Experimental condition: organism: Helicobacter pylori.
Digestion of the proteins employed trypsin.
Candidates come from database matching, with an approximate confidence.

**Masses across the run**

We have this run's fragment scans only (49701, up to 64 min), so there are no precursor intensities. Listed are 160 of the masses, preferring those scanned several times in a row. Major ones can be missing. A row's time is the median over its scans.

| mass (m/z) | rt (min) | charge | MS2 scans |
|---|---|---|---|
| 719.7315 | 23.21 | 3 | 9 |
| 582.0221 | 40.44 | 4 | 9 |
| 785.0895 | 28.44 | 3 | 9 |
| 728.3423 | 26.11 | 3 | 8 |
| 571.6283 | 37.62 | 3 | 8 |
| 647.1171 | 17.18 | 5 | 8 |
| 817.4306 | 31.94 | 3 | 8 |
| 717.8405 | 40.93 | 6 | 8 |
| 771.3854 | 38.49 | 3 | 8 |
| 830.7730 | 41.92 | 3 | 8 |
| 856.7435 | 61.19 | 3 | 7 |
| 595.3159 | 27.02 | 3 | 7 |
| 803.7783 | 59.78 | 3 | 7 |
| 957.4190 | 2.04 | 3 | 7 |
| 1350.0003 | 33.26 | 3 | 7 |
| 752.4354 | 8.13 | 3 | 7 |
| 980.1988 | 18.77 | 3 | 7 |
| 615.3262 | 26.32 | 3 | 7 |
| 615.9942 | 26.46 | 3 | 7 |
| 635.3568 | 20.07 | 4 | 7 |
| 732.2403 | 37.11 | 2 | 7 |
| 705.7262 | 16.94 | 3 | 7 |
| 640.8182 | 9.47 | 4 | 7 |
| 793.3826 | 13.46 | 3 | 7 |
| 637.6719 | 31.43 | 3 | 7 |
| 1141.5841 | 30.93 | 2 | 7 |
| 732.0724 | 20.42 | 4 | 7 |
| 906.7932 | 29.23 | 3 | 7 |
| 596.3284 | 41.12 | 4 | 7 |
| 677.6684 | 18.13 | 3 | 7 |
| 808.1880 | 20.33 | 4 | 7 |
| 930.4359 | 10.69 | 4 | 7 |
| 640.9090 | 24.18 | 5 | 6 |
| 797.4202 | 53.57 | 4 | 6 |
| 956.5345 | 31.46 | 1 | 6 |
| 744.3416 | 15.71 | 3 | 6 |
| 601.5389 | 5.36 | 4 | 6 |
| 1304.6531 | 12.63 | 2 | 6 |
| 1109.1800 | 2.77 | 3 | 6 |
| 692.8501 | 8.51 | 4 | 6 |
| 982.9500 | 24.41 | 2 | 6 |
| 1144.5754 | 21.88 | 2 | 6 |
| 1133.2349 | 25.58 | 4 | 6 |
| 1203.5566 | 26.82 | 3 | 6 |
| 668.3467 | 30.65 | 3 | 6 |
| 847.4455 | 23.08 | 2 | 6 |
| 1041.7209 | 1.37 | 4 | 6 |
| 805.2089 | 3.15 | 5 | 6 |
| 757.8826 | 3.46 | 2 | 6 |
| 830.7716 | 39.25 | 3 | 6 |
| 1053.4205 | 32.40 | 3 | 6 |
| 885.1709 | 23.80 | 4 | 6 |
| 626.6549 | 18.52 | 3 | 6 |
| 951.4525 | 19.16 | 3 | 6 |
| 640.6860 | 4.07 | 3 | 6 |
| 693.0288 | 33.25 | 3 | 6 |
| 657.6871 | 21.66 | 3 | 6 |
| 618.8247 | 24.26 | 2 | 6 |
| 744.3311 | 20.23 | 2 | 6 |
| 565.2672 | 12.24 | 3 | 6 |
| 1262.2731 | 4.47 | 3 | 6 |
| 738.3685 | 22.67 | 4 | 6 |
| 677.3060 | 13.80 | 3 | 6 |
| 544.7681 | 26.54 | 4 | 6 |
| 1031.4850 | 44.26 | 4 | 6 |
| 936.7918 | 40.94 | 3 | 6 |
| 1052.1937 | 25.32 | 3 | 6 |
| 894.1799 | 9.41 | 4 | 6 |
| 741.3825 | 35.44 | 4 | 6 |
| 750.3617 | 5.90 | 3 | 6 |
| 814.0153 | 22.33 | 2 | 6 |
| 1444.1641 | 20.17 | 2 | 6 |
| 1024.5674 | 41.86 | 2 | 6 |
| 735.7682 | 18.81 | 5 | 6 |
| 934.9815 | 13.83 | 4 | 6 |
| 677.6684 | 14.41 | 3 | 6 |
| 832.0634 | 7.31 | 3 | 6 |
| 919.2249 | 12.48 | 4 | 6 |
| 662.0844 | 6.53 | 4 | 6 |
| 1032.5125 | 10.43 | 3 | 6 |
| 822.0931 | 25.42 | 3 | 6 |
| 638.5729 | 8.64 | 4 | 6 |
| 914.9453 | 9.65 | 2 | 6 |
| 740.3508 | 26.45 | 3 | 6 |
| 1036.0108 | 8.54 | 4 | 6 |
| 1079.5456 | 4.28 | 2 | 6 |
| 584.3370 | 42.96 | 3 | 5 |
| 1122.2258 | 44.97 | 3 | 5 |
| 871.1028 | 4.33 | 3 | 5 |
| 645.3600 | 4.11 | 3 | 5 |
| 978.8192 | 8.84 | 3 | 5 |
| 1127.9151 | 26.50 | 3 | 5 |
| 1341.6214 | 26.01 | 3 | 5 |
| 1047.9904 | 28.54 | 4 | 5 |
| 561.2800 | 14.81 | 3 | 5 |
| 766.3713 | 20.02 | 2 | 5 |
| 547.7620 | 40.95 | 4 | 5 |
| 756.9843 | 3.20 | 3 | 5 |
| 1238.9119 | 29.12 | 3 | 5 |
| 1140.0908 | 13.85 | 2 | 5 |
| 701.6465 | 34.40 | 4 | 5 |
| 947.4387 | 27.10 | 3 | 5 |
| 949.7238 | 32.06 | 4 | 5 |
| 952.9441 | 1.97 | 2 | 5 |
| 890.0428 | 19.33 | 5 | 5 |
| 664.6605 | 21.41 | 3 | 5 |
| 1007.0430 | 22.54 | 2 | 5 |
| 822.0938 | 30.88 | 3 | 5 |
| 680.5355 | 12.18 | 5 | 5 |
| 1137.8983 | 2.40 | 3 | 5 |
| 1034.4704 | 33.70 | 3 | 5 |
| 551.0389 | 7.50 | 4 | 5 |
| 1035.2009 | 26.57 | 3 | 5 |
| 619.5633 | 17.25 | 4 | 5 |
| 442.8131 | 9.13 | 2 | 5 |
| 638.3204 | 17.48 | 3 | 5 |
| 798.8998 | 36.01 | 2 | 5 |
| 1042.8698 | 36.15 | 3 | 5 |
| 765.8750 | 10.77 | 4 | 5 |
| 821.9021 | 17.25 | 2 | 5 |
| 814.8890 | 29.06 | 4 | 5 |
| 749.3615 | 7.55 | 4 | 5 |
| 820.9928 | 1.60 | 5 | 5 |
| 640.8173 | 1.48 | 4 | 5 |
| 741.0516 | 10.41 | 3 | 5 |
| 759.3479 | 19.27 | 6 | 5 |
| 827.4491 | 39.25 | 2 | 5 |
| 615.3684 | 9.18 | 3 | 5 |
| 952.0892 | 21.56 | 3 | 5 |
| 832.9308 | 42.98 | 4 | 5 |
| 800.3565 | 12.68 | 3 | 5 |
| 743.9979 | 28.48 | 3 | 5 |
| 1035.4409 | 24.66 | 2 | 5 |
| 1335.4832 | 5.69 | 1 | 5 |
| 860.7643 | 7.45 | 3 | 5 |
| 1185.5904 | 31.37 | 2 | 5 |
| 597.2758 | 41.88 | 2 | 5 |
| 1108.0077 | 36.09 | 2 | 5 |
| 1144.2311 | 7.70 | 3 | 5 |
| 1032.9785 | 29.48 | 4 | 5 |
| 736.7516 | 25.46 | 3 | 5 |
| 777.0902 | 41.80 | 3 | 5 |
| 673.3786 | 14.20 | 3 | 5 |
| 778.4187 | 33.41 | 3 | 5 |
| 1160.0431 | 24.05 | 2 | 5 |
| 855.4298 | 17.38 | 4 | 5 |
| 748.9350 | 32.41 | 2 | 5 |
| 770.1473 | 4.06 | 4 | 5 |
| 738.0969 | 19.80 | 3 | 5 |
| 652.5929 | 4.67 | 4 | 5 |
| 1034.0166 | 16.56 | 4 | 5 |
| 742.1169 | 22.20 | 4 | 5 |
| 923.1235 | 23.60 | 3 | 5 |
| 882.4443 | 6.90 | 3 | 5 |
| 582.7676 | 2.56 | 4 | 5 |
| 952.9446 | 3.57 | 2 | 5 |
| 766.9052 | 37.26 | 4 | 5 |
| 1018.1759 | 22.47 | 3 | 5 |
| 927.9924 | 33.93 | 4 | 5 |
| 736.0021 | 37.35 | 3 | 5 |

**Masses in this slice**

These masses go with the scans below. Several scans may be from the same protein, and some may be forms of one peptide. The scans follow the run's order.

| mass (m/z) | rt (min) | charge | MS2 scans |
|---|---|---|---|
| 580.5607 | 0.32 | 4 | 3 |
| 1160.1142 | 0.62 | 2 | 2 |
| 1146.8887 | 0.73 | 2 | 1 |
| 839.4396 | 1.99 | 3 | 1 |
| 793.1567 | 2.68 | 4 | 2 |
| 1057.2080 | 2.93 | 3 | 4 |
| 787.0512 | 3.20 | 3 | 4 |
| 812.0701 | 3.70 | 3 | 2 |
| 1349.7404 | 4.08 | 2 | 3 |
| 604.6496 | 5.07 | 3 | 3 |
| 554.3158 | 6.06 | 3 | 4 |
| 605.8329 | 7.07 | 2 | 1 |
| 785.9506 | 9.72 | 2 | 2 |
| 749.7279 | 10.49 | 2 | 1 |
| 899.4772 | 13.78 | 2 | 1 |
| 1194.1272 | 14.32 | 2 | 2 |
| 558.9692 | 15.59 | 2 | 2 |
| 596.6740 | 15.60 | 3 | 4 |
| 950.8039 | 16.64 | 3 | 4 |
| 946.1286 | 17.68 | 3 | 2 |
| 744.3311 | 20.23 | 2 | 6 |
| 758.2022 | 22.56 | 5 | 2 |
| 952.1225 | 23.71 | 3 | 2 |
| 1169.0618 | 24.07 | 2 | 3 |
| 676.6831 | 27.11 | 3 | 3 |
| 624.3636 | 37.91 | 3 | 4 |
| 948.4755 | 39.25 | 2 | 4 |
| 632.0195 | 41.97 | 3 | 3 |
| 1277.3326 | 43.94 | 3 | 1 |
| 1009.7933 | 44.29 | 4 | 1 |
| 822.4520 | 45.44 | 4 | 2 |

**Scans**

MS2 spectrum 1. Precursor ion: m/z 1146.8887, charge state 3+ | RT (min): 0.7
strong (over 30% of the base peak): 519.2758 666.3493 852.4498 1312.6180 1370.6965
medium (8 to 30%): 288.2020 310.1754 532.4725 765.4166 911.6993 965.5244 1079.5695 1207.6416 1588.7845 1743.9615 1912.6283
Peak identities: 519.2758 y5, 666.3493 y6, 765.4166 y7, 852.4498 y8, 965.5244 y9, 1079.5695 y10, 1207.6416 y11, 1370.6965 y12
Top hit: FTHPISEDYGNVFEYGVIYQNLSVFSGLDK
Confidence in the match: 85%
Other possibilities: something unlisted, 15%

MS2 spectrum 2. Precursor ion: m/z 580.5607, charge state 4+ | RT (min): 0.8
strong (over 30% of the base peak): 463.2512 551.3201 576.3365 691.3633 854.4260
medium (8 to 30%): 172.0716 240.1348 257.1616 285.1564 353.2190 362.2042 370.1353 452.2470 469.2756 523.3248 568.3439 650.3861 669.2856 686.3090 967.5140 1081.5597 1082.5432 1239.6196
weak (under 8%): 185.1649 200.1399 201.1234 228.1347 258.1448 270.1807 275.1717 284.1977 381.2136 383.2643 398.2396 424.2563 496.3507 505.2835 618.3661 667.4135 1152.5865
Peak identities: 172.0716 b2, 200.1399 internal-NL-CO, 228.1347 internal-NL, 257.1616 a3, 258.1448 y2-NH3, 270.1807 internal-AVV, 275.1717 y2, 284.1977 internal-LAV, 285.1564 b3, 362.2042 y3, 381.2136 b4-NH3, 383.2643 internal-LAVV, 398.2396 b4, 452.2470 b5-NH3, 463.2512 y4, 469.2756 b5, 551.3201 b6-NH3, 568.3439 b6, 576.3365 y5, 650.3861 b7-NH3, 667.4135 b7, 691.3633 y6, 854.4260 y7, 967.5140 y8, 1081.5597 y9, 1152.5865 y10, 1239.6196 y11
Top hit: GNLLAVVLADNSANLYDITSQK
Confidence in the match: 99%

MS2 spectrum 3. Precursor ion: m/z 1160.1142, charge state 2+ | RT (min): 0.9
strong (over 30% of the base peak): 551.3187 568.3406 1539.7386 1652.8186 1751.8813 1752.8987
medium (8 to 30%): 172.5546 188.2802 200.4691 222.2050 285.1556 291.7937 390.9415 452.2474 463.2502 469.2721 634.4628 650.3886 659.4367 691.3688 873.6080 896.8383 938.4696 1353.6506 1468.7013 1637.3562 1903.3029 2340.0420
Same neutral mass as scan 2, in a different charge state and at about the same time. The peaks in common include scan 2's b3, b5, b6, y4 and y6.
Peak identities: 285.1556 b3, 452.2474 b5-NH3, 463.2502 y4, 469.2721 b5, 551.3187 b6-NH3, 568.3406 b6, 650.3886 b7-NH3, 691.3688 y6, 1353.6506 y12, 1468.7013 y13, 1539.7386 y14, 1652.8186 y15, 1751.8813 y16, 1752.8987 y16 isotope
Top hit: GNLLAVVLADNSANLYDITSQK
Confidence in the match: 90%

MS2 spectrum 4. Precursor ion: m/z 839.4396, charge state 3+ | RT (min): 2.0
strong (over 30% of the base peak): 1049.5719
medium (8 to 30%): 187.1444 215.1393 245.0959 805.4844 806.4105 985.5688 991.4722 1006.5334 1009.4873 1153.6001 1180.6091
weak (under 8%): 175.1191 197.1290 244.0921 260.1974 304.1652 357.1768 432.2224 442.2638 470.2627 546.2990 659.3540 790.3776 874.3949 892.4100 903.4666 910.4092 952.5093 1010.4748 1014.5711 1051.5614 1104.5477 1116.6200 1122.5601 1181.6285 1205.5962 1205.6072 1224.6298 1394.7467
Peak identities: 187.1444 y3(2+), 197.1290 b2-H2O, 215.1393 b2, 245.0959 internal-PM(ox), 260.1974 y2, 805.4844 y7, 892.4100 b9-H2O, 910.4092 b9, 952.5093 y8, 985.5688 y9-CH4SO, 991.4722 b10-H2O, 1009.4873 b10, 1049.5719 y9, 1104.5477 b11-H2O, 1116.6200 y10-CH4SO, 1122.5601 b11, 1180.6091 y10, 1205.6072 b12-H2O, 1394.7467 y12
Top hit: TLTSSFESGVITLMPM(ox)PSFTLIK
Confidence in the match: 90%

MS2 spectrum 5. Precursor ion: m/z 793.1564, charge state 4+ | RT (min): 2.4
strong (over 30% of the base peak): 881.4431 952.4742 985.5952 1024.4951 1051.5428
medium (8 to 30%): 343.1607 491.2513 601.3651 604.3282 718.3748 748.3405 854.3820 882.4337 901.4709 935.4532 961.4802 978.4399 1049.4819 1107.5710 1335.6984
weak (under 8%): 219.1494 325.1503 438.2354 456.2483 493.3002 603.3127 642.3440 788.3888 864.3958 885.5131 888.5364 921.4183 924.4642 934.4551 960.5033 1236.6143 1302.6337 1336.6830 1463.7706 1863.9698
Peak identities: 788.3888 b8, 854.3820 y8, 901.4709 b9, 1024.4951 y10, 1302.6337 b13
Top hit: AIGPYSQAIATNDLVFVSGQLGIDASTGEFK
Confidence in the match: 60%
Other possibilities: something unlisted, 40%

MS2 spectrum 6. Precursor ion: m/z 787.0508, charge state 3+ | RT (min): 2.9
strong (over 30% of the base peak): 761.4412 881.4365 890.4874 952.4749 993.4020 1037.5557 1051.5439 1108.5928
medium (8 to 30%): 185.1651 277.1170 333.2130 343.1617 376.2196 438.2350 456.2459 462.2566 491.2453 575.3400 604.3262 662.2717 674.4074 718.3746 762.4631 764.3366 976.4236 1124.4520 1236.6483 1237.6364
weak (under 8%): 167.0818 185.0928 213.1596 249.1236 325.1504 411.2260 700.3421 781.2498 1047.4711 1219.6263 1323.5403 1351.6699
Peak identities: 185.1651 a2, 213.1596 b2, 333.2130 y3, 462.2566 y4, 575.3400 y5, 674.4074 y6, 761.4412 y7, 764.3366 b7, 993.4020 b9, 1124.4520 b10, 1323.5403 b12
Top hit: VLADM(ox)AM(ox)NDMQAFKSVLESVK
Confidence in the match: 65%
Other possibilities: VLADM(ox)AMNDM(ox)QAFKSVLESVK, 15%; VLADMAM(ox)NDM(ox)QAFKSVLESVK, 15%
Too few site-determining ions to place the modification firmly.
Further peaks fit a co-eluting peptide: SATTLFGSGWNWVAYNLDTQK, charge 3, m/z 787.05; its peaks: 376.2196 y3, 491.2453 y4, 604.3262 y5, 718.3746 y6, 881.4365 y7, 952.4749 y8, 1051.5439 y9, 1351.6699 y11

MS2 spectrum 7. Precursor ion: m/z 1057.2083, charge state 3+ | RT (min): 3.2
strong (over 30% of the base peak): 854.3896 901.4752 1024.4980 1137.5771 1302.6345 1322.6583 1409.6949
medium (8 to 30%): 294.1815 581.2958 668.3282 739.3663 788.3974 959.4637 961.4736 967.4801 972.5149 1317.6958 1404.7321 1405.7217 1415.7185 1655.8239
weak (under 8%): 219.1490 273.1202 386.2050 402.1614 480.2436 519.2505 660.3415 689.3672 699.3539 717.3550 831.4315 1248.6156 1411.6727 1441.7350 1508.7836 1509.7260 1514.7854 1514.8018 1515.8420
Peak identities: 273.1202 internal-SGQ, 294.1815 y2, 386.2050 internal-SGQL, 402.1614 internal-ATND, 480.2436 y4, 581.2958 y5, 668.3282 y6, 689.3672 a7, 699.3539 b7-H2O, 717.3550 b7, 739.3663 y7, 788.3974 b8, 854.3896 y8, 901.4752 b9, 967.4801 y9, 972.5149 b10, 1024.4980 y10, 1137.5771 y11, 1248.6156 y12-NH3, 1302.6345 b13, 1322.6583 y13, 1409.6949 y14, 1415.7185 b14, 1508.7836 y15, 1514.7854 b15, 1655.8239 y16
Top hit: AIGPYSQAIATNDLVFVSGQLGIDASTGEFK
Confidence in the match: 99%

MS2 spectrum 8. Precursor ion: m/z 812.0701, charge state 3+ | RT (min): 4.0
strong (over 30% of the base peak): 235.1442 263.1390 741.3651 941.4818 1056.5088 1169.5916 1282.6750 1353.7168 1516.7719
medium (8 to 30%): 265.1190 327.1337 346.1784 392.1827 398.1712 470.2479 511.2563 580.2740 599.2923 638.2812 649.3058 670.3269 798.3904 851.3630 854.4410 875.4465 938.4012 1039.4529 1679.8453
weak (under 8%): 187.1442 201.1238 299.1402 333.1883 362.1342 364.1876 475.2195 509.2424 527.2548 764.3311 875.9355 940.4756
Peak identities: 201.1238 internal-SL, 235.1442 a2, 263.1390 b2, 299.1402 internal-YY-CO, 327.1337 internal-YY, 333.1883 y3, 364.1876 a3, 392.1827 b3, 398.1712 internal-YYA, 470.2479 y4, 511.2563 internal-LYYA, 599.2923 y5, 670.3269 y6, 741.3651 y7, 854.4410 y8, 940.4756 y17(2+), 941.4818 y9, 1056.5088 y10, 1169.5916 y11, 1282.6750 y12, 1353.7168 y13, 1516.7719 y14, 1679.8453 y15
Top hit: YVEYSLYYALIDSLAAEHSAR
Confidence in the match: 99%

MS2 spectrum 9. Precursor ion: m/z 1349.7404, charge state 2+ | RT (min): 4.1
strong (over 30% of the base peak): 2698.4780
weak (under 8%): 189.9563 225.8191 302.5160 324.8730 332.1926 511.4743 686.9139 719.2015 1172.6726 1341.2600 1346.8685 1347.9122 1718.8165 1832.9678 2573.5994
Peak identities: 332.1926 y4, 1346.8685 y13, 1718.8165 b14, 2698.4780 prec
Top hit: EIDSFYQAFNHPLRPLLLIVGGAK
Confidence in the match: 60%
Other possibilities: something unlisted, 40%

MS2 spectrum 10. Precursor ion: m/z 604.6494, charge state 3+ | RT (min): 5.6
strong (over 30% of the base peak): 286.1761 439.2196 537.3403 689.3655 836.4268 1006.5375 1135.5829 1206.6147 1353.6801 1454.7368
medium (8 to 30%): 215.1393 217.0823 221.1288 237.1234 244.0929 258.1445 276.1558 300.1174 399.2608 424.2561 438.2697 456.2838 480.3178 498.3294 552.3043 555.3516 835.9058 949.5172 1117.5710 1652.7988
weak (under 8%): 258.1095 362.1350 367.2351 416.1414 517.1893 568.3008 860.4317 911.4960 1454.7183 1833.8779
Peak identities: 215.1393 b2, 258.1445 y2-H2O, 276.1558 y2, 439.2196 y3, 552.3043 y4, 689.3655 y5, 1353.6801 y11
Top hit: ITKDDIFTSTHIYEK at M+1
Confidence in the match: 80%
Other possibilities: something unlisted, 20%

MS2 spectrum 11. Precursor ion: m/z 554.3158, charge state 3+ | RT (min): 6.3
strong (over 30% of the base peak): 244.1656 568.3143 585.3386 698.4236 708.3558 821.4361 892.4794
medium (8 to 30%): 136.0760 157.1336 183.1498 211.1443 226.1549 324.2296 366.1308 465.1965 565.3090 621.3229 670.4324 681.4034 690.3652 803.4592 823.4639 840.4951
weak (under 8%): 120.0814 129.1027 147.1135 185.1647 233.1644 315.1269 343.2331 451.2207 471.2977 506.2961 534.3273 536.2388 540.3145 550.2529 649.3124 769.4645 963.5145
Peak identities: 120.0814 imm. F, 129.1027 y1-H2O, 136.0760 imm. Y, 147.1135 y1, 183.1498 a2, 211.1443 b2, 226.1549 y2-H2O, 244.1656 y2, 324.2296 b3, 343.2331 y3, 366.1308 internal-SDY, 465.1965 internal-SDYV, 471.2977 b4, 506.2961 y4, 568.3143 b5-NH3, 585.3386 b5, 621.3229 y5, 670.4324 a6, 681.4034 b6-NH3, 698.4236 b6, 708.3558 y6, 769.4645 b7, 821.4361 y7, 823.4639 b8-NH3, 840.4951 b8, 892.4794 y8, 963.5145 y9
Top hit: PLLFNLAAISDYVPK
Confidence in the match: 99%

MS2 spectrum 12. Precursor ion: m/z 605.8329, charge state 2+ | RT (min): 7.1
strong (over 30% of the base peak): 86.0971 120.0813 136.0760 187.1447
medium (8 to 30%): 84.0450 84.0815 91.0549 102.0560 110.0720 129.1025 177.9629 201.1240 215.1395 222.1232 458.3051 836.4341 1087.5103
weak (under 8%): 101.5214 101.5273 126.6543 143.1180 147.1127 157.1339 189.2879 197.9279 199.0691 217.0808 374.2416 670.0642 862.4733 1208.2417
Peak identities: no ion series assigned
Top hit: unidentified

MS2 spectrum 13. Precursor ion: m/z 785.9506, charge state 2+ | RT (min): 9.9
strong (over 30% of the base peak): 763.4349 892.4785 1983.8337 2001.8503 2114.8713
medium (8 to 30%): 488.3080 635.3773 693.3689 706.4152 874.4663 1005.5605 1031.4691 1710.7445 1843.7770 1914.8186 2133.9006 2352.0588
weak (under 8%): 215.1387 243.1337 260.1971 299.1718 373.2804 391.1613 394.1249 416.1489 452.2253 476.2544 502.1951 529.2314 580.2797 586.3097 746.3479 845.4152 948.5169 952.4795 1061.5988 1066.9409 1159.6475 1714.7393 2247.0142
Peak identities: 299.1718 b3, 476.2544 y4, 1159.6475 y10
Top hit: LNAIESLLLQGFPR
Confidence in the match: 60%
Other possibilities: something unlisted, 40%

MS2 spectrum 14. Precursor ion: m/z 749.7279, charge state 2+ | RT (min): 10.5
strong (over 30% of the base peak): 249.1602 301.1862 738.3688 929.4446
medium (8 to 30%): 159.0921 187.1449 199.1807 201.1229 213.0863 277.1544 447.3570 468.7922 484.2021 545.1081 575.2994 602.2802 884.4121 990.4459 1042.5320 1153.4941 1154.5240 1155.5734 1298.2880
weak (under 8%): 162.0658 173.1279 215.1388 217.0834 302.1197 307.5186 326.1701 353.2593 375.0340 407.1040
Peak identities: no ion series assigned
Top hit: no peptide assigned

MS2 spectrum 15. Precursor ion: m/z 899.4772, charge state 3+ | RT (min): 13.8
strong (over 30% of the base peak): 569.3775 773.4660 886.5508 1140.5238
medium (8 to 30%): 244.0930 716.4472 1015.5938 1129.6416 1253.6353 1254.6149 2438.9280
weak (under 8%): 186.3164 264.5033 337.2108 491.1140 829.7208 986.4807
Peak identities: 244.0930 internal-NE, 569.3775 y5, 716.4472 y6, 773.4660 y7, 886.5508 y8, 1015.5938 y9, 1129.6416 y10, 1140.5238 b10
Top hit: GRYAYSELEALEAINEIGFPAIIR at M+1
Confidence in the match: 90%

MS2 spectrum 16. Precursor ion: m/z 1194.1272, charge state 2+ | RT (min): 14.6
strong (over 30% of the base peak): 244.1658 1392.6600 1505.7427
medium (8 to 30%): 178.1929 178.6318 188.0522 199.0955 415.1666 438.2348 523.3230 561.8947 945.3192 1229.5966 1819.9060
Peak identities: 244.1658 y2, 438.2348 b5-NH3, 1229.5966 y11, 1392.6600 y12, 1505.7427 y13, 1819.9060 y16
Top hit: GLGNILSNIIYEESLNDNAIPK
Confidence in the match: 60%
Other possibilities: something unlisted, 40%

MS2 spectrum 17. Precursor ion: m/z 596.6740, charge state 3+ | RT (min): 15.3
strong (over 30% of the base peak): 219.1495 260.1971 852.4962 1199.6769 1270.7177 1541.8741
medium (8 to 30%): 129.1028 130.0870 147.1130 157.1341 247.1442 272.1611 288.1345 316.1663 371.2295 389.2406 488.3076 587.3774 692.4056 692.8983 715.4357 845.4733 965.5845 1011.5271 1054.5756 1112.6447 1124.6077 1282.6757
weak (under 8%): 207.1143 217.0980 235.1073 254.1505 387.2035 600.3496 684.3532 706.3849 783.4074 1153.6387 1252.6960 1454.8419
Peak identities: 129.1028 y1-H2O, 130.0870 y1-NH3, 147.1130 y1, 207.1143 internal-FS-CO, 217.0980 internal-FS-H2O, 219.1495 a2, 235.1073 internal-FS, 247.1442 b2, 254.1505 internal-SAI-H2O, 260.1971 y2, 272.1611 internal-SAI, 316.1663 b3-H2O, 371.2295 y3-H2O, 387.2035 b4-H2O, 389.2406 y3, 488.3076 y4, 587.3774 y5, 600.3496 y10(2+), 692.4056 y12(2+), 715.4357 y6, 852.4962 y7, 965.5845 y8, 1112.6447 y9, 1199.6769 y10, 1252.6960 y11-H2O, 1270.7177 y11, 1454.8419 y13, 1541.8741 y14
Top hit: VFSAIASFLHQVVELK
Confidence in the match: 99%

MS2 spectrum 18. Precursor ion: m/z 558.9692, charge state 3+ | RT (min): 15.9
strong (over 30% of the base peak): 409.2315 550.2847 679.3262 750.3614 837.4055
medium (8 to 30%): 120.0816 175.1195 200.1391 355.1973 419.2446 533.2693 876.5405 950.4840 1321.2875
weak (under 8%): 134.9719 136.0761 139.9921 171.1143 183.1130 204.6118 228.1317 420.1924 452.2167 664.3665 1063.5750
Peak identities: no ion series assigned
Top hit: none found

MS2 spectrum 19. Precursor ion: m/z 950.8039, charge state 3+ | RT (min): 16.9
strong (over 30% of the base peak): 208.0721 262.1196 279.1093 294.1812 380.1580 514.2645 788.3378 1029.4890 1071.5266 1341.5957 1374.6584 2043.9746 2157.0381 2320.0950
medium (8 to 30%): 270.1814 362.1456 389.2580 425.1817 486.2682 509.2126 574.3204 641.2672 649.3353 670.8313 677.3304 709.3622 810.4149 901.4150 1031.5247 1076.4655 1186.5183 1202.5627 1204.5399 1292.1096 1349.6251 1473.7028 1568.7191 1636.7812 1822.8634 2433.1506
Peak identities: 270.1814 b3, 425.1817 internal-FNY, 514.2645 b5-NH3, 574.3204 y5, 677.3304 b6-NH3, 1076.4655 y9, 1186.5183 y10-H2O, 1204.5399 y10, 1341.5957 y11, 1568.7191 y13, 2043.9746 y17, 2157.0381 y18, 2320.0950 y19
Top hit: VGIFNYITQFVNIHQEEEDENALK
Confidence in the match: 90%

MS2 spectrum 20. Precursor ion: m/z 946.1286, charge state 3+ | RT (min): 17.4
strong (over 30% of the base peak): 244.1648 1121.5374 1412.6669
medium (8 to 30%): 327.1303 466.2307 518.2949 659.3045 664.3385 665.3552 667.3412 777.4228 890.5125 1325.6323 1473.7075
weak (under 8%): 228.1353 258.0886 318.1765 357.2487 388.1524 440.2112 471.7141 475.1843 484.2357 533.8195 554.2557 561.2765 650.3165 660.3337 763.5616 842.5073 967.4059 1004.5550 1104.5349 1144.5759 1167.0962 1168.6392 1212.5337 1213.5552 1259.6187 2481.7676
Peak identities: 228.1353 b2, 258.0886 internal-PC(cam), 318.1765 y3, 327.1303 internal-PND, 440.2112 internal-PNDL, 475.1843 internal-PDFD, 518.2949 y5, 554.2557 b5, 561.2765 y10(2+), 650.3165 b6-NH3, 659.3045 internal-PDFDAL, 665.3552 y6, 667.3412 b6, 1104.5349 y10-NH3, 1121.5374 y10, 1212.5337 b11, 1325.6323 b12, 1412.6669 y13
Top hit: INPNDLPDFDALVSGFPC(cam)QAFSINGK
Confidence in the match: 90%

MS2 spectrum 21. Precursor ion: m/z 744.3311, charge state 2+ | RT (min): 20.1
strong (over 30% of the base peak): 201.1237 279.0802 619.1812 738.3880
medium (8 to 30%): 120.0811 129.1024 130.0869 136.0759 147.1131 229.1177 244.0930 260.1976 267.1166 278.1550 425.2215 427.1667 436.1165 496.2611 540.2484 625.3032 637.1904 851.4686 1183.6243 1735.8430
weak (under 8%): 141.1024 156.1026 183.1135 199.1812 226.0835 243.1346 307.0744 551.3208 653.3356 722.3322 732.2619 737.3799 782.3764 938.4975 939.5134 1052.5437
Peak identities: 120.0811 imm. F, 129.1024 y1-H2O, 130.0869 y1-NH3, 136.0759 imm. Y, 147.1131 y1, 183.1135 internal-SL-H2O, 201.1237 internal-SL, 226.0835 internal-EN-H2O, 243.1346 internal-LE, 244.0930 internal-EN, 278.1550 y2, 279.0802 a2, 307.0744 b2, 425.2215 y3, 436.1165 b3, 496.2611 y4, 619.1812 b5-H2O, 625.3032 y5, 637.1904 b5, 732.2619 b6-H2O, 738.3880 y6, 851.4686 y7, 938.4975 y8, 1052.5437 y9
Top hit: C(pyrocam)YENSLLEAFMK
Confidence in the match: 75%
Other possibilities: something unlisted, 25%

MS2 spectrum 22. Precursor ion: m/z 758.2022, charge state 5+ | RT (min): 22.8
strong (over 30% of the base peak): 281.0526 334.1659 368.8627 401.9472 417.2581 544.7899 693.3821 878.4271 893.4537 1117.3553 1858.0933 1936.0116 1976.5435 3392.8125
Peak identities: 417.2581 y3, 693.3821 b12(2+), 893.4537 y7
Top hit: RLRPSSFEDIIAIIALGRPGPMESGMVDDFVNRK
Confidence in the match: 60%
Other possibilities: something unlisted, 40%

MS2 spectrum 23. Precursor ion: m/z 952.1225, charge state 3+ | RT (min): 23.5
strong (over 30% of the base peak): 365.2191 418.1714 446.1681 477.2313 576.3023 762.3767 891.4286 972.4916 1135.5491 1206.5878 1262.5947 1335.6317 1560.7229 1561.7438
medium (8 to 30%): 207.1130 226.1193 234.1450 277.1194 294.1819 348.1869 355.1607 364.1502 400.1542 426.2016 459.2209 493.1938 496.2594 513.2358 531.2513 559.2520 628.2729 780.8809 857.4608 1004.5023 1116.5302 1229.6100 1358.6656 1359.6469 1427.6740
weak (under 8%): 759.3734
Peak identities: 234.1450 y2, 348.1869 y3, 364.1502 internal-ESF, 400.1542 b4-H2O, 459.2209 y4-H2O, 477.2313 y4, 493.1938 internal-ESFE, 513.2358 b5-H2O, 531.2513 b5, 576.3023 y5, 762.3767 y6, 891.4286 y7, 1004.5023 y8, 1116.5302 b10, 1229.6100 b11, 1262.5947 y10, 1358.6656 b12, 1427.6740 b13-H2O
Top hit: DSQSLLSTHFLESFEELEWVENSK
Confidence in the match: 99%
Further peaks fit a co-eluting peptide: DSGWISLC(cam)TC(cam)NPQEAYDFTLMAFK, charge 3, m/z 952.09; its peaks: 294.1819 y2, 365.2191 y3, 446.1681 b4, 496.2594 y4, 559.2520 b5, 759.3734 b7, 857.4608 y7, 972.4916 y8, 1135.5491 y9, 1206.5878 y10, 1335.6317 y11

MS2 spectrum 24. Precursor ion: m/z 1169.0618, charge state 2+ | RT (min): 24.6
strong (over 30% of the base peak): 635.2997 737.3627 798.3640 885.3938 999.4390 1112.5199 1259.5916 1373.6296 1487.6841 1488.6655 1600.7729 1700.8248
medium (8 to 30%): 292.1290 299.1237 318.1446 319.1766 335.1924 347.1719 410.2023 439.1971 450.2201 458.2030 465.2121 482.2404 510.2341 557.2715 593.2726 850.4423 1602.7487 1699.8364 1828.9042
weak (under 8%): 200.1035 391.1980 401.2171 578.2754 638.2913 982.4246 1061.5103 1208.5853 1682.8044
Peak identities: 200.1035 b3, 292.1290 internal-YQ, 319.1766 a4, 335.1924 y3, 347.1719 b4, 391.1980 internal-YQV, 439.1971 internal-FYQ, 450.2201 y4, 482.2404 a5, 510.2341 b5, 578.2754 y5, 635.2997 y6, 638.2913 b6, 737.3627 b7, 798.3640 y7, 850.4423 b8, 885.3938 y8, 982.4246 y9-NH3, 999.4390 y9, 1061.5103 b10-NH3, 1112.5199 y10, 1208.5853 b11-NH3, 1259.5916 y11, 1373.6296 y12, 1487.6841 y13, 1600.7729 y14, 1682.8044 y15-NH3, 1699.8364 y15
Top hit: GAAFYQVINNFINSYGQDTSK
Confidence in the match: 99%

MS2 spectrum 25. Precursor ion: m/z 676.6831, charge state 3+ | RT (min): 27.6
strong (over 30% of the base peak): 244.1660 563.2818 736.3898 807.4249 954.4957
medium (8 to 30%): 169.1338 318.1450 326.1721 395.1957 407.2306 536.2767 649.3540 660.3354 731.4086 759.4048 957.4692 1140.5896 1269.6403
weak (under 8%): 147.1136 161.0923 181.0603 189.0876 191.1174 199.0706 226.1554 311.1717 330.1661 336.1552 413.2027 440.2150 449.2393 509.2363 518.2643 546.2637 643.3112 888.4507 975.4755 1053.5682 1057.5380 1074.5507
Peak identities: 147.1136 y1, 161.0923 a2, 189.0876 b2, 226.1554 y2-H2O, 244.1660 y2, 311.1717 internal-NPV, 318.1450 b3-H2O, 326.1721 internal-PVE, 330.1661 internal-SLE, 336.1552 b3, 407.2306 y3, 413.2027 internal-PVES, 440.2150 internal-NPVE, 449.2393 b4, 518.2643 y4-H2O, 536.2767 y4, 546.2637 b5-NH3, 563.2818 b5, 643.3112 b6-NH3, 649.3540 y5, 660.3354 b6, 731.4086 a7, 736.3898 y6, 759.4048 b7, 807.4249 y7, 888.4507 b8, 954.4957 y8, 957.4692 b9-H2O, 975.4755 b9, 1053.5682 y9, 1057.5380 b10-NH3, 1074.5507 b10, 1140.5896 y10, 1269.6403 y11
Top hit: TSFINPVESVFASLEYPK
Confidence in the match: 99%

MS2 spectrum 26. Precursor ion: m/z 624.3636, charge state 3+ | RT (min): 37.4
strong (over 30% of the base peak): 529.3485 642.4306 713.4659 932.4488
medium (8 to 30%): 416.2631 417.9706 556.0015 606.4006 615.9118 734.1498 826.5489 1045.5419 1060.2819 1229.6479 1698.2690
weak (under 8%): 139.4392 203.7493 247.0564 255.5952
Peak identities: 416.2631 y4, 529.3485 y5, 642.4306 y6, 713.4659 y7, 826.5489 y8, 932.4488 b8, 1045.5419 b9, 1229.6479 b11
Top hit: LRPSSFEDIIAIIALGR
Confidence in the match: 90%

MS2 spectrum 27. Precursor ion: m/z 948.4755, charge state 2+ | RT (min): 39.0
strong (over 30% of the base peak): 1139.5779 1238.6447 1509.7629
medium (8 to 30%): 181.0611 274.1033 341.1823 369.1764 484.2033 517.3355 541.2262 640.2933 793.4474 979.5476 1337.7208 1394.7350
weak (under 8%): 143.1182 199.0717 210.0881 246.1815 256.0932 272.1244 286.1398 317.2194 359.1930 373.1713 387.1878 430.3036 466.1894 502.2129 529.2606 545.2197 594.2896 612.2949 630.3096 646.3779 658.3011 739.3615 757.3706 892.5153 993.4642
Peak identities: 199.0717 b2-H2O, 246.1815 y2, 256.0932 b3-H2O, 272.1244 internal-DGV, 274.1033 b3, 286.1398 internal-GID, 317.2194 y3, 359.1930 a4, 369.1764 b4-H2O, 373.1713 internal-SGID, 387.1878 b4, 430.3036 y4, 484.2033 b5-H2O, 502.2129 b5, 517.3355 y5, 541.2262 b6-H2O, 630.3096 a7, 640.2933 b7-H2O, 646.3779 y6, 658.3011 b7, 739.3615 b8-H2O, 757.3706 b8, 793.4474 y7, 892.5153 y8, 979.5476 y9, 1139.5779 y10, 1238.6447 y11, 1337.7208 y12, 1394.7350 y13, 1509.7629 y14
Top hit: ESGIDGVVC(cam)SVFESLAVK
Confidence in the match: 99%

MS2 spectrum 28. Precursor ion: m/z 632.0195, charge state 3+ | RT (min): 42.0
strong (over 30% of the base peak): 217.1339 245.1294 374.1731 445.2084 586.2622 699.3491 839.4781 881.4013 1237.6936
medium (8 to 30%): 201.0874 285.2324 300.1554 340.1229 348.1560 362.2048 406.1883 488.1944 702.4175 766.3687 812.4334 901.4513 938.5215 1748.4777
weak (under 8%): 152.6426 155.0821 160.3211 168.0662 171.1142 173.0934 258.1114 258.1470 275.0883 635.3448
Peak identities: 171.1142 internal-AV, 173.0934 y3-NH3(2+), 201.0874 internal-EA, 217.1339 a2, 245.1294 b2, 300.1554 internal-EAV, 348.1560 internal-FEA, 362.2048 y3, 374.1731 b3, 445.2084 b4, 702.4175 y6, 839.4781 y7, 1237.6936 y11
Top hit: PFEAVIGLEVHVQLNTK
Confidence in the match: 90%
Further peaks fit a co-eluting peptide: DSHFVILAEDGNTFEAK, charge 3, m/z 631.64; its peaks: 586.2622 b5, 699.3491 b6, 812.4334 b7, 881.4013 y8

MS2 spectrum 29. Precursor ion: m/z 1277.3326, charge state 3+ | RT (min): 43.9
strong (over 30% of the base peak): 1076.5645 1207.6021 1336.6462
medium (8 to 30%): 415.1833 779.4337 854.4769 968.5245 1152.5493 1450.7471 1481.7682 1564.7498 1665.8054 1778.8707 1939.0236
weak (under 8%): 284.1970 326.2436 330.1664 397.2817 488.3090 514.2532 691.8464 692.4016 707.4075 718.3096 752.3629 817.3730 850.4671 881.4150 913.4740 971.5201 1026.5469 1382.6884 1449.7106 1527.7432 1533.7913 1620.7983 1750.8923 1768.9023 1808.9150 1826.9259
Peak identities: 284.1970 internal-IGL, 330.1664 internal-ITD, 397.2817 internal-IGLI, 415.1833 internal-PTTD, 488.3090 y4, 514.2532 internal-PTTDV, 691.8464 b12(2+), 692.4016 y6, 707.4075 b6, 779.4337 y7, 850.4671 y8, 854.4769 b7, 913.4740 b17(2+), 968.5245 b8, 1026.5469 b19(2+), 1076.5645 y10, 1207.6021 y11, 1336.6462 y12, 1382.6884 b12, 1449.7106 y13, 1481.7682 b13, 1564.7498 y14, 1665.8054 y15, 1750.8923 b16-H2O, 1768.9023 b16, 1778.8707 y16, 1808.9150 b17-NH3, 1939.0236 b18
Top hit: TLLEHLFNPTTDVSSIGLIITDLEMPEASGFEVIK
Confidence in the match: 99%

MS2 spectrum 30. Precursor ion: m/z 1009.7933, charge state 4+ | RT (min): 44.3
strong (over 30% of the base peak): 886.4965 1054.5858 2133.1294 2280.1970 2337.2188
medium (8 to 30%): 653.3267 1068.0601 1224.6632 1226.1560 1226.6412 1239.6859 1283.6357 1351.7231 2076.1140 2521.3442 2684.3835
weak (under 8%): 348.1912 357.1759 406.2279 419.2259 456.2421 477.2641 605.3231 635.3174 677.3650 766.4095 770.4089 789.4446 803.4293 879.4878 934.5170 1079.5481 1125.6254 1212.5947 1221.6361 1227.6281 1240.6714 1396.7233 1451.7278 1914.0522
Peak identities: 348.1912 internal-SFL, 357.1759 b4-H2O, 406.2279 y4, 419.2259 internal-ISFA, 456.2421 b5-H2O, 477.2641 y5, 605.3231 y6, 770.4089 y15(2+), 789.4446 y8, 803.4293 b8-H2O, 886.4965 y9, 934.5170 b9, 1054.5858 y11, 1125.6254 y12, 2076.1140 y19, 2133.1294 y20, 2280.1970 y21, 2337.2188 y22, 2521.3442 y24, 2684.3835 y25
Top hit: VSTSVSFLISFALYAIGFGYFLLREEAPAPLAQAGTTK
Confidence in the match: 90%

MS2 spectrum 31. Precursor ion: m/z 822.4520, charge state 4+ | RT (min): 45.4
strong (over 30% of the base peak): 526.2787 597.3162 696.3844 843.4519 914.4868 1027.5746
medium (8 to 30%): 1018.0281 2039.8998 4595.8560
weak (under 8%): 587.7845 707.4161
Peak identities: 526.2787 y4, 597.3162 y5, 696.3844 y6, 843.4519 y7, 914.4868 y8, 1027.5746 y9
Top hit: ISQDGNLTSMLRFMVAGVLILLAFVAFFGR
Confidence in the match: 60%
Other possibilities: something unlisted, 40%

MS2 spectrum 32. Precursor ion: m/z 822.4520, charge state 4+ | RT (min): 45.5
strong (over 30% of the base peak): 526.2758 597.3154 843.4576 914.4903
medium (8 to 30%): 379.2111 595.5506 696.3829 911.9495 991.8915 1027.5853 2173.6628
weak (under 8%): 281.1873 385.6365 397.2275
Peak identities: 379.2111 y3, 526.2758 y4, 597.3154 y5, 696.3829 y6, 843.4576 y7, 914.4903 y8, 1027.5853 y9
Top hit: ISQDGNLTSMLRFMVAGVLILLAFVAFFGR
Confidence in the match: 60%
Other possibilities: something unlisted, 40%

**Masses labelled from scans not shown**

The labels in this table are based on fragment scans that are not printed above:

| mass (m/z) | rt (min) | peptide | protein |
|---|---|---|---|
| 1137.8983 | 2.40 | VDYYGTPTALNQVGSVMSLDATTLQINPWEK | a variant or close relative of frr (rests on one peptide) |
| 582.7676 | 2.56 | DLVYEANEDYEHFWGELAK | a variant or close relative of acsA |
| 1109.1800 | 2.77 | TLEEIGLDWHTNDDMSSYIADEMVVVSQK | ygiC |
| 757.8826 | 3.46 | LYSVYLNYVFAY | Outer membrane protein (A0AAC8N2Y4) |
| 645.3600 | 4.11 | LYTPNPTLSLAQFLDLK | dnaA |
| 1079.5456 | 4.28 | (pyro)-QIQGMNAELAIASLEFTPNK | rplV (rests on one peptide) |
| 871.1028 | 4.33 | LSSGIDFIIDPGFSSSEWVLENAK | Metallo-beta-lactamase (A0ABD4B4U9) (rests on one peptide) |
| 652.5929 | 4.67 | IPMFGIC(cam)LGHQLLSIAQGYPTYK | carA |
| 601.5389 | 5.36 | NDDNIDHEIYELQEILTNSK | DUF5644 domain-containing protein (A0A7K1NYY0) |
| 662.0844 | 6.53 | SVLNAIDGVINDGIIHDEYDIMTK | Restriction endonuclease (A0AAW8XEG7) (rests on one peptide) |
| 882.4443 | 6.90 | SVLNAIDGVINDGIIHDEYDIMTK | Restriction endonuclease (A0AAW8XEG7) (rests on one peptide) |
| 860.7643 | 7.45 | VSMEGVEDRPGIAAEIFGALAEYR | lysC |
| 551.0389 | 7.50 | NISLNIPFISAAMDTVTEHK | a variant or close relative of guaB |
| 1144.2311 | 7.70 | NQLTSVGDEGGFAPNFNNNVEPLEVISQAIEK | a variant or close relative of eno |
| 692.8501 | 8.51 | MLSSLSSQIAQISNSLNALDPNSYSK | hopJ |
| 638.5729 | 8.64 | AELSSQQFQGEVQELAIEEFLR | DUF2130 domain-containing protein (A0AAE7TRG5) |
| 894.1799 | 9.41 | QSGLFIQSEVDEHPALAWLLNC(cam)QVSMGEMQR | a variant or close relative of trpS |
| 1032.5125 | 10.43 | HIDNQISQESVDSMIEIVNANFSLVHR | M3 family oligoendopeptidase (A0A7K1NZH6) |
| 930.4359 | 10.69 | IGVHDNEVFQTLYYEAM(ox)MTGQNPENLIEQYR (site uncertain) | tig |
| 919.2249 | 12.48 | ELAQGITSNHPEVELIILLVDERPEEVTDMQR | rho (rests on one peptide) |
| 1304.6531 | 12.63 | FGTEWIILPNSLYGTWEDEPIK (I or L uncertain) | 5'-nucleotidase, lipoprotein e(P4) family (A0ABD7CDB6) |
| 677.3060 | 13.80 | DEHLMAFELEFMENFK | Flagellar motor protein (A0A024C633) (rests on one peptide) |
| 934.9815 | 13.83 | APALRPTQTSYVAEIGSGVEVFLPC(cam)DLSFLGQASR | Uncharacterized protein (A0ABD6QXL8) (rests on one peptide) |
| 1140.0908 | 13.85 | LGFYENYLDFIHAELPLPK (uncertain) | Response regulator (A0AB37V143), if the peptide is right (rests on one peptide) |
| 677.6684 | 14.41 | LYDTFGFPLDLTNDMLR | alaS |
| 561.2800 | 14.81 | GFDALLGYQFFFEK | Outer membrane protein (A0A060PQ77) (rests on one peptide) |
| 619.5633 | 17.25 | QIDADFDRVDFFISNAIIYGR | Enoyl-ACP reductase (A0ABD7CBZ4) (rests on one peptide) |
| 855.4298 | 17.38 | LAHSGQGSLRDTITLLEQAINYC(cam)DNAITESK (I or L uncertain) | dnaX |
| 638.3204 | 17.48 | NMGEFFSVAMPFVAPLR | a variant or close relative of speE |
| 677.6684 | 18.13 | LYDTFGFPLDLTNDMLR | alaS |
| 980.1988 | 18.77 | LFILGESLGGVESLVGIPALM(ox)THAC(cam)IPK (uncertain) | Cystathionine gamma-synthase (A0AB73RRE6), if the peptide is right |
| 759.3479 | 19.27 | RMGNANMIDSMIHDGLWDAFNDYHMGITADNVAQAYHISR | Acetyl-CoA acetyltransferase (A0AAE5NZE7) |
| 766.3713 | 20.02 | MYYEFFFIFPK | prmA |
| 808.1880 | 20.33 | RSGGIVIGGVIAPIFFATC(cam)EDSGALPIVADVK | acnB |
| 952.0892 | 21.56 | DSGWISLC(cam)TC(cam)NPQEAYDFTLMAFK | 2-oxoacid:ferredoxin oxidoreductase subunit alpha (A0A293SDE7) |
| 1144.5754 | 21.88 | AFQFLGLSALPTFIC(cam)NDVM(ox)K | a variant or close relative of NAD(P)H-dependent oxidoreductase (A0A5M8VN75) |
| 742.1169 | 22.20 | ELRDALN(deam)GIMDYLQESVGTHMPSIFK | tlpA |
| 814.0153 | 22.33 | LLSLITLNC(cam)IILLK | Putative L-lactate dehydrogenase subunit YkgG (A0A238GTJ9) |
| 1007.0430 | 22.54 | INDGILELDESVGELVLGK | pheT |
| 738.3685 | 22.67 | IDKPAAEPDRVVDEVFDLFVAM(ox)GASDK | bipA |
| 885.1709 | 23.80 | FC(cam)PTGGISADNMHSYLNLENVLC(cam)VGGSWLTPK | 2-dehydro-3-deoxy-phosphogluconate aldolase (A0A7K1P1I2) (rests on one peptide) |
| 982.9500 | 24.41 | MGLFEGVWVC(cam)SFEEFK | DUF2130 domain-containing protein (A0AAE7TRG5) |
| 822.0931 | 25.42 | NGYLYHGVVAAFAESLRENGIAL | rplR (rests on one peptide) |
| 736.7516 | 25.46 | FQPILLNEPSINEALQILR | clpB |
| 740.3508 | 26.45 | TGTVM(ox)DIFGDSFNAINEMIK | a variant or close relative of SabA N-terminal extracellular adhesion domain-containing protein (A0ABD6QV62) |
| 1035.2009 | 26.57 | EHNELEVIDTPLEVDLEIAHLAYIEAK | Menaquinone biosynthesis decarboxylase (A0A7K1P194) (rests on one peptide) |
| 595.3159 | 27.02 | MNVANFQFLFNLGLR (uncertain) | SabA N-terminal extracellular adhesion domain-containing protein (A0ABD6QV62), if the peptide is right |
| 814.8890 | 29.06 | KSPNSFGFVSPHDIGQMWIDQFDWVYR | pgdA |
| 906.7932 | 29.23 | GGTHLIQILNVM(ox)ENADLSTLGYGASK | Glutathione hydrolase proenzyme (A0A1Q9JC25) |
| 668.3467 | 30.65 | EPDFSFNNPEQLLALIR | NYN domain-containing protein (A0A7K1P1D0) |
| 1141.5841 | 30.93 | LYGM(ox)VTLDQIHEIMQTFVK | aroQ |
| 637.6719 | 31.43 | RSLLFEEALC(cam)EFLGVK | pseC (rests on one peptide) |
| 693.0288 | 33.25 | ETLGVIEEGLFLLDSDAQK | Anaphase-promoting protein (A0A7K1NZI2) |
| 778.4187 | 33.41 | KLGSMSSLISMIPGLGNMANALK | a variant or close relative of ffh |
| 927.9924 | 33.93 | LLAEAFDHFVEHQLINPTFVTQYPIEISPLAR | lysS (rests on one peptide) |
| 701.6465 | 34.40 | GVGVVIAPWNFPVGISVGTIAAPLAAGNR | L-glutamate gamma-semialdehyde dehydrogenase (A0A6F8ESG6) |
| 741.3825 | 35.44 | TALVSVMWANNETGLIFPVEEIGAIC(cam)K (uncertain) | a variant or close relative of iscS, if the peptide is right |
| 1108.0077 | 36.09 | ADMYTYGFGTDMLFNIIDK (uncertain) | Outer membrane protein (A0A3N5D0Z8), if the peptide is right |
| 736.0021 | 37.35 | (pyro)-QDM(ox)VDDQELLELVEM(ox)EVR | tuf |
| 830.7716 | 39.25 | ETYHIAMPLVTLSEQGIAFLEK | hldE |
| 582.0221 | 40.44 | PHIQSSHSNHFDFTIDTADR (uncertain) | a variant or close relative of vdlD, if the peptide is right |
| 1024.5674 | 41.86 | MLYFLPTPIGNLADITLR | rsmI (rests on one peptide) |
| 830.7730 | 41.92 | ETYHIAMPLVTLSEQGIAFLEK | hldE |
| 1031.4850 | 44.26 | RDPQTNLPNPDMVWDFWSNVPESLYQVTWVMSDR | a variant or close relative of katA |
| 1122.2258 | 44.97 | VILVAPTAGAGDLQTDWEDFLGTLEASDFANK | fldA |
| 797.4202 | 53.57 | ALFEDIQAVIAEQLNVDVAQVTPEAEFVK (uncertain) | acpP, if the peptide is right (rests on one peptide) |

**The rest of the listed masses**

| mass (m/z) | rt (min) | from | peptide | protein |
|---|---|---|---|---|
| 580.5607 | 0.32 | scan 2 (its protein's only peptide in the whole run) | GNLLAVVLADNSANLYDITSQK | pgbB (rests on one peptide) |
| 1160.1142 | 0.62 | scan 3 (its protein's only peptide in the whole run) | GNLLAVVLADNSANLYDITSQK | pgbB (rests on one peptide) |
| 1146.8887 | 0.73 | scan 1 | FTHPISEDYGNVFEYGVIYQNLSVFSGLDK | a variant or close relative of Heme transporter BhuA (A0AAD1DAA1) |
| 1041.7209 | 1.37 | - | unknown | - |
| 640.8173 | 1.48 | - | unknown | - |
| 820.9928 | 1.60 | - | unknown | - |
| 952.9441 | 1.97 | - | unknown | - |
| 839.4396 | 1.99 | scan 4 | TLTSSFESGVITLMPM(ox)PSFTLIK | frdB |
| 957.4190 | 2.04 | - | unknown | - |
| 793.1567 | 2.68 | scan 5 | AIGPYSQAIATNDLVFVSGQLGIDASTGEFK (uncertain) | RidA family protein (A0A0L0PCU3), if the peptide is right |
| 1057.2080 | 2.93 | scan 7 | AIGPYSQAIATNDLVFVSGQLGIDASTGEFK | RidA family protein (A0A0L0PCU3) |
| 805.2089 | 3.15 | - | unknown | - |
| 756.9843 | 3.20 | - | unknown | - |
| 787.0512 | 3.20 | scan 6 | VLADM(ox)AM(ox)NDMQAFKSVLESVK (site uncertain) | a variant or close relative of rplT |
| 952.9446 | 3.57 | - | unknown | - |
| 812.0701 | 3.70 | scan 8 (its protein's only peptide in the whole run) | YVEYSLYYALIDSLAAEHSAR | atpG (rests on one peptide) |
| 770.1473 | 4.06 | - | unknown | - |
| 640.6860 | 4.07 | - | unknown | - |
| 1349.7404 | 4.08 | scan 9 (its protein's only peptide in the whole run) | EIDSFYQAFNHPLRPLLLIVGGAK (uncertain) | pgk, if the peptide is right (rests on one peptide) |
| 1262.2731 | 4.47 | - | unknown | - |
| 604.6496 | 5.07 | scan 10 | ITKDDIFTSTHIYEK at M+1 (uncertain) | rpoBC, if the peptide is right |
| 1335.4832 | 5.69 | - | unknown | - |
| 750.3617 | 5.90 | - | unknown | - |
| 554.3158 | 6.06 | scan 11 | PLLFNLAAISDYVPK | coaBC |
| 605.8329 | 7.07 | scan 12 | unknown | - |
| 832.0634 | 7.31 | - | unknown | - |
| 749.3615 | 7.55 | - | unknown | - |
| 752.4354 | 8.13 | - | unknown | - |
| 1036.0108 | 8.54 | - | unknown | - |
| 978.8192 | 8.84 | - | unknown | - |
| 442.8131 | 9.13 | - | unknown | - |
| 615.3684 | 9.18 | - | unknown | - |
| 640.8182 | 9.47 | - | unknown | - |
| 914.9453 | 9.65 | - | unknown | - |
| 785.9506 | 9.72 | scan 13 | LNAIESLLLQGFPR (uncertain) | Cytosine-specific methyltransferase (A0AAW8XF48), if the peptide is right |
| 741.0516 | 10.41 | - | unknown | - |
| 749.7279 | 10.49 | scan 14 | unknown | - |
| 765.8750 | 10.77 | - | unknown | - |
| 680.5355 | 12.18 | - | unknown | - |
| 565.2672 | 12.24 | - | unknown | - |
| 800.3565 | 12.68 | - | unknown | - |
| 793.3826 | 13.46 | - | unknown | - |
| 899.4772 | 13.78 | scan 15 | GRYAYSELEALEAINEIGFPAIIR at M+1 | carB |
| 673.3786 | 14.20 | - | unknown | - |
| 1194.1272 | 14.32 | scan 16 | GLGNILSNIIYEESLNDNAIPK (uncertain) | Toxin (A0A7K1P1H8) (or a close relative), if the peptide is right |
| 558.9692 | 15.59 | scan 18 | unknown | - |
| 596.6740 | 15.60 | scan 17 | VFSAIASFLHQVVELK | NADH-quinone oxidoreductase subunit L (A0A518YDS2) |
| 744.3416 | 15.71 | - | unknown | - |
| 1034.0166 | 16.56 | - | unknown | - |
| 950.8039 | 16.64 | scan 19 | VGIFNYITQFVNIHQEEEDENALK | L-glutamate gamma-semialdehyde dehydrogenase (A0A6F8ESG6) |
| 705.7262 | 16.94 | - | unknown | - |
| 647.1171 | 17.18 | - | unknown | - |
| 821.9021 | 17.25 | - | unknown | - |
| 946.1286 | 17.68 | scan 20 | INPNDLPDFDALVSGFPC(cam)QAFSINGK | Cytosine-specific methyltransferase (A0AAW8XF48) |
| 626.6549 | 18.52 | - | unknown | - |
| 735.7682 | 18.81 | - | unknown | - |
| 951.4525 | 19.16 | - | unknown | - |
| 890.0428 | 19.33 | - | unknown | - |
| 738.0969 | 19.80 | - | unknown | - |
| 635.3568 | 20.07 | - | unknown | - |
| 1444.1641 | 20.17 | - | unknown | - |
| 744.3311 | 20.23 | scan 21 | C(pyrocam)YENSLLEAFMK (uncertain) | ParB/RepB/Spo0J family partition protein (A0A438ZE14), if the peptide is right |
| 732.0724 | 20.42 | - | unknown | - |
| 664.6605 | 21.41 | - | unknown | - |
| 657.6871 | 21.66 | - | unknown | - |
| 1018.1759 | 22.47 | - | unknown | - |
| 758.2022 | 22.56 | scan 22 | RLRPSSFEDIIAIIALGRPGPMESGMVDDFVNRK (uncertain) | dnaE, if the peptide is right |
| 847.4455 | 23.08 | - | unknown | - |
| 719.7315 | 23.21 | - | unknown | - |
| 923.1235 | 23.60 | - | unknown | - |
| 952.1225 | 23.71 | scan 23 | DSQSLLSTHFLESFEELEWVENSK | Metal-dependent hydrolase (A0A7K1NYB4) |
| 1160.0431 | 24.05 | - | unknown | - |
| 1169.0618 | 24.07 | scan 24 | GAAFYQVINNFINSYGQDTSK | Heme transporter BhuA (A0AAD1DAA1) |
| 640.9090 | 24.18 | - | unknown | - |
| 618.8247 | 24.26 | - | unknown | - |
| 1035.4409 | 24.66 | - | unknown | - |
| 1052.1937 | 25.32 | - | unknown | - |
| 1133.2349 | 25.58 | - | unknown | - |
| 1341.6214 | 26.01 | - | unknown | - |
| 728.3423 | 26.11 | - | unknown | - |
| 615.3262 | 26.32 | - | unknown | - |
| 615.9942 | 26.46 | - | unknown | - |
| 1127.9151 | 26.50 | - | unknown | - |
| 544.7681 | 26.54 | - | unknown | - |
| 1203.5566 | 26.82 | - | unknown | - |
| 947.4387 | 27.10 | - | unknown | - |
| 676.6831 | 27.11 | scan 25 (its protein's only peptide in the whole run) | TSFINPVESVFASLEYPK | Fibronectin type III domain-containing protein (A0A7K1P0N3) (rests on one peptide) |
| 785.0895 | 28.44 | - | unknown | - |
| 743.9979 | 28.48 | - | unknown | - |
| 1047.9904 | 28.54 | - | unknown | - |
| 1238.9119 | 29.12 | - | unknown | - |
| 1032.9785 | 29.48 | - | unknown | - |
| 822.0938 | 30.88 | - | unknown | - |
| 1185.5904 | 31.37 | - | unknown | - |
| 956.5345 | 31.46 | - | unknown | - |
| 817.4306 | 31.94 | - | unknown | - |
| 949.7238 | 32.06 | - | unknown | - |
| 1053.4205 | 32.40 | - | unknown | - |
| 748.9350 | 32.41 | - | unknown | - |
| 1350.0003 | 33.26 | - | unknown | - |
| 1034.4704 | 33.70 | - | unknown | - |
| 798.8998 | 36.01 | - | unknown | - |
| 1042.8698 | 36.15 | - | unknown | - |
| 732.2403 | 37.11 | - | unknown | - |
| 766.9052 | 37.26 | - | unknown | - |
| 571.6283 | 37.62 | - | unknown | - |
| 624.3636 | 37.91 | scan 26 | LRPSSFEDIIAIIALGR | dnaE |
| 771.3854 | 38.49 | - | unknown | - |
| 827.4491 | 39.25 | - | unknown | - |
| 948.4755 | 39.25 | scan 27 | ESGIDGVVC(cam)SVFESLAVK | pyrF |
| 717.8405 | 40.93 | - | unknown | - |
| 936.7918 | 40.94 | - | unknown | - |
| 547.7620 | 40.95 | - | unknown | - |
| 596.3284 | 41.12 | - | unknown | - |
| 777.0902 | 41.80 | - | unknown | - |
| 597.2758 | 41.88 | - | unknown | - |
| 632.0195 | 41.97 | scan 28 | PFEAVIGLEVHVQLNTK | gatB |
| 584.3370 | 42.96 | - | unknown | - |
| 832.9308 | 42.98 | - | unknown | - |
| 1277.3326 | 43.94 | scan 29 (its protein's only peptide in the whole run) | TLLEHLFNPTTDVSSIGLIITDLEMPEASGFEVIK | a variant or close relative of cheV1 (rests on one peptide) |
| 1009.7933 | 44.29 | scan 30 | VSTSVSFLISFALYAIGFGYFLLREEAPAPLAQAGTTK | Energy transducer TonB (A0ABD7CEI9) |
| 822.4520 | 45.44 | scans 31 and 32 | ISQDGNLTSMLRFMVAGVLILLAFVAFFGR (uncertain) | NADH-quinone oxidoreductase subunit L (A0A518YDS2), if the peptide is right |
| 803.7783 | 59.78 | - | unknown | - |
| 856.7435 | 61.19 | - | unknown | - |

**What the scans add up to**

- Scans 1 and 24: 2 peptides of Heme transporter BhuA (bhuA_1, A0AAD1DAA1) or of its close relatives.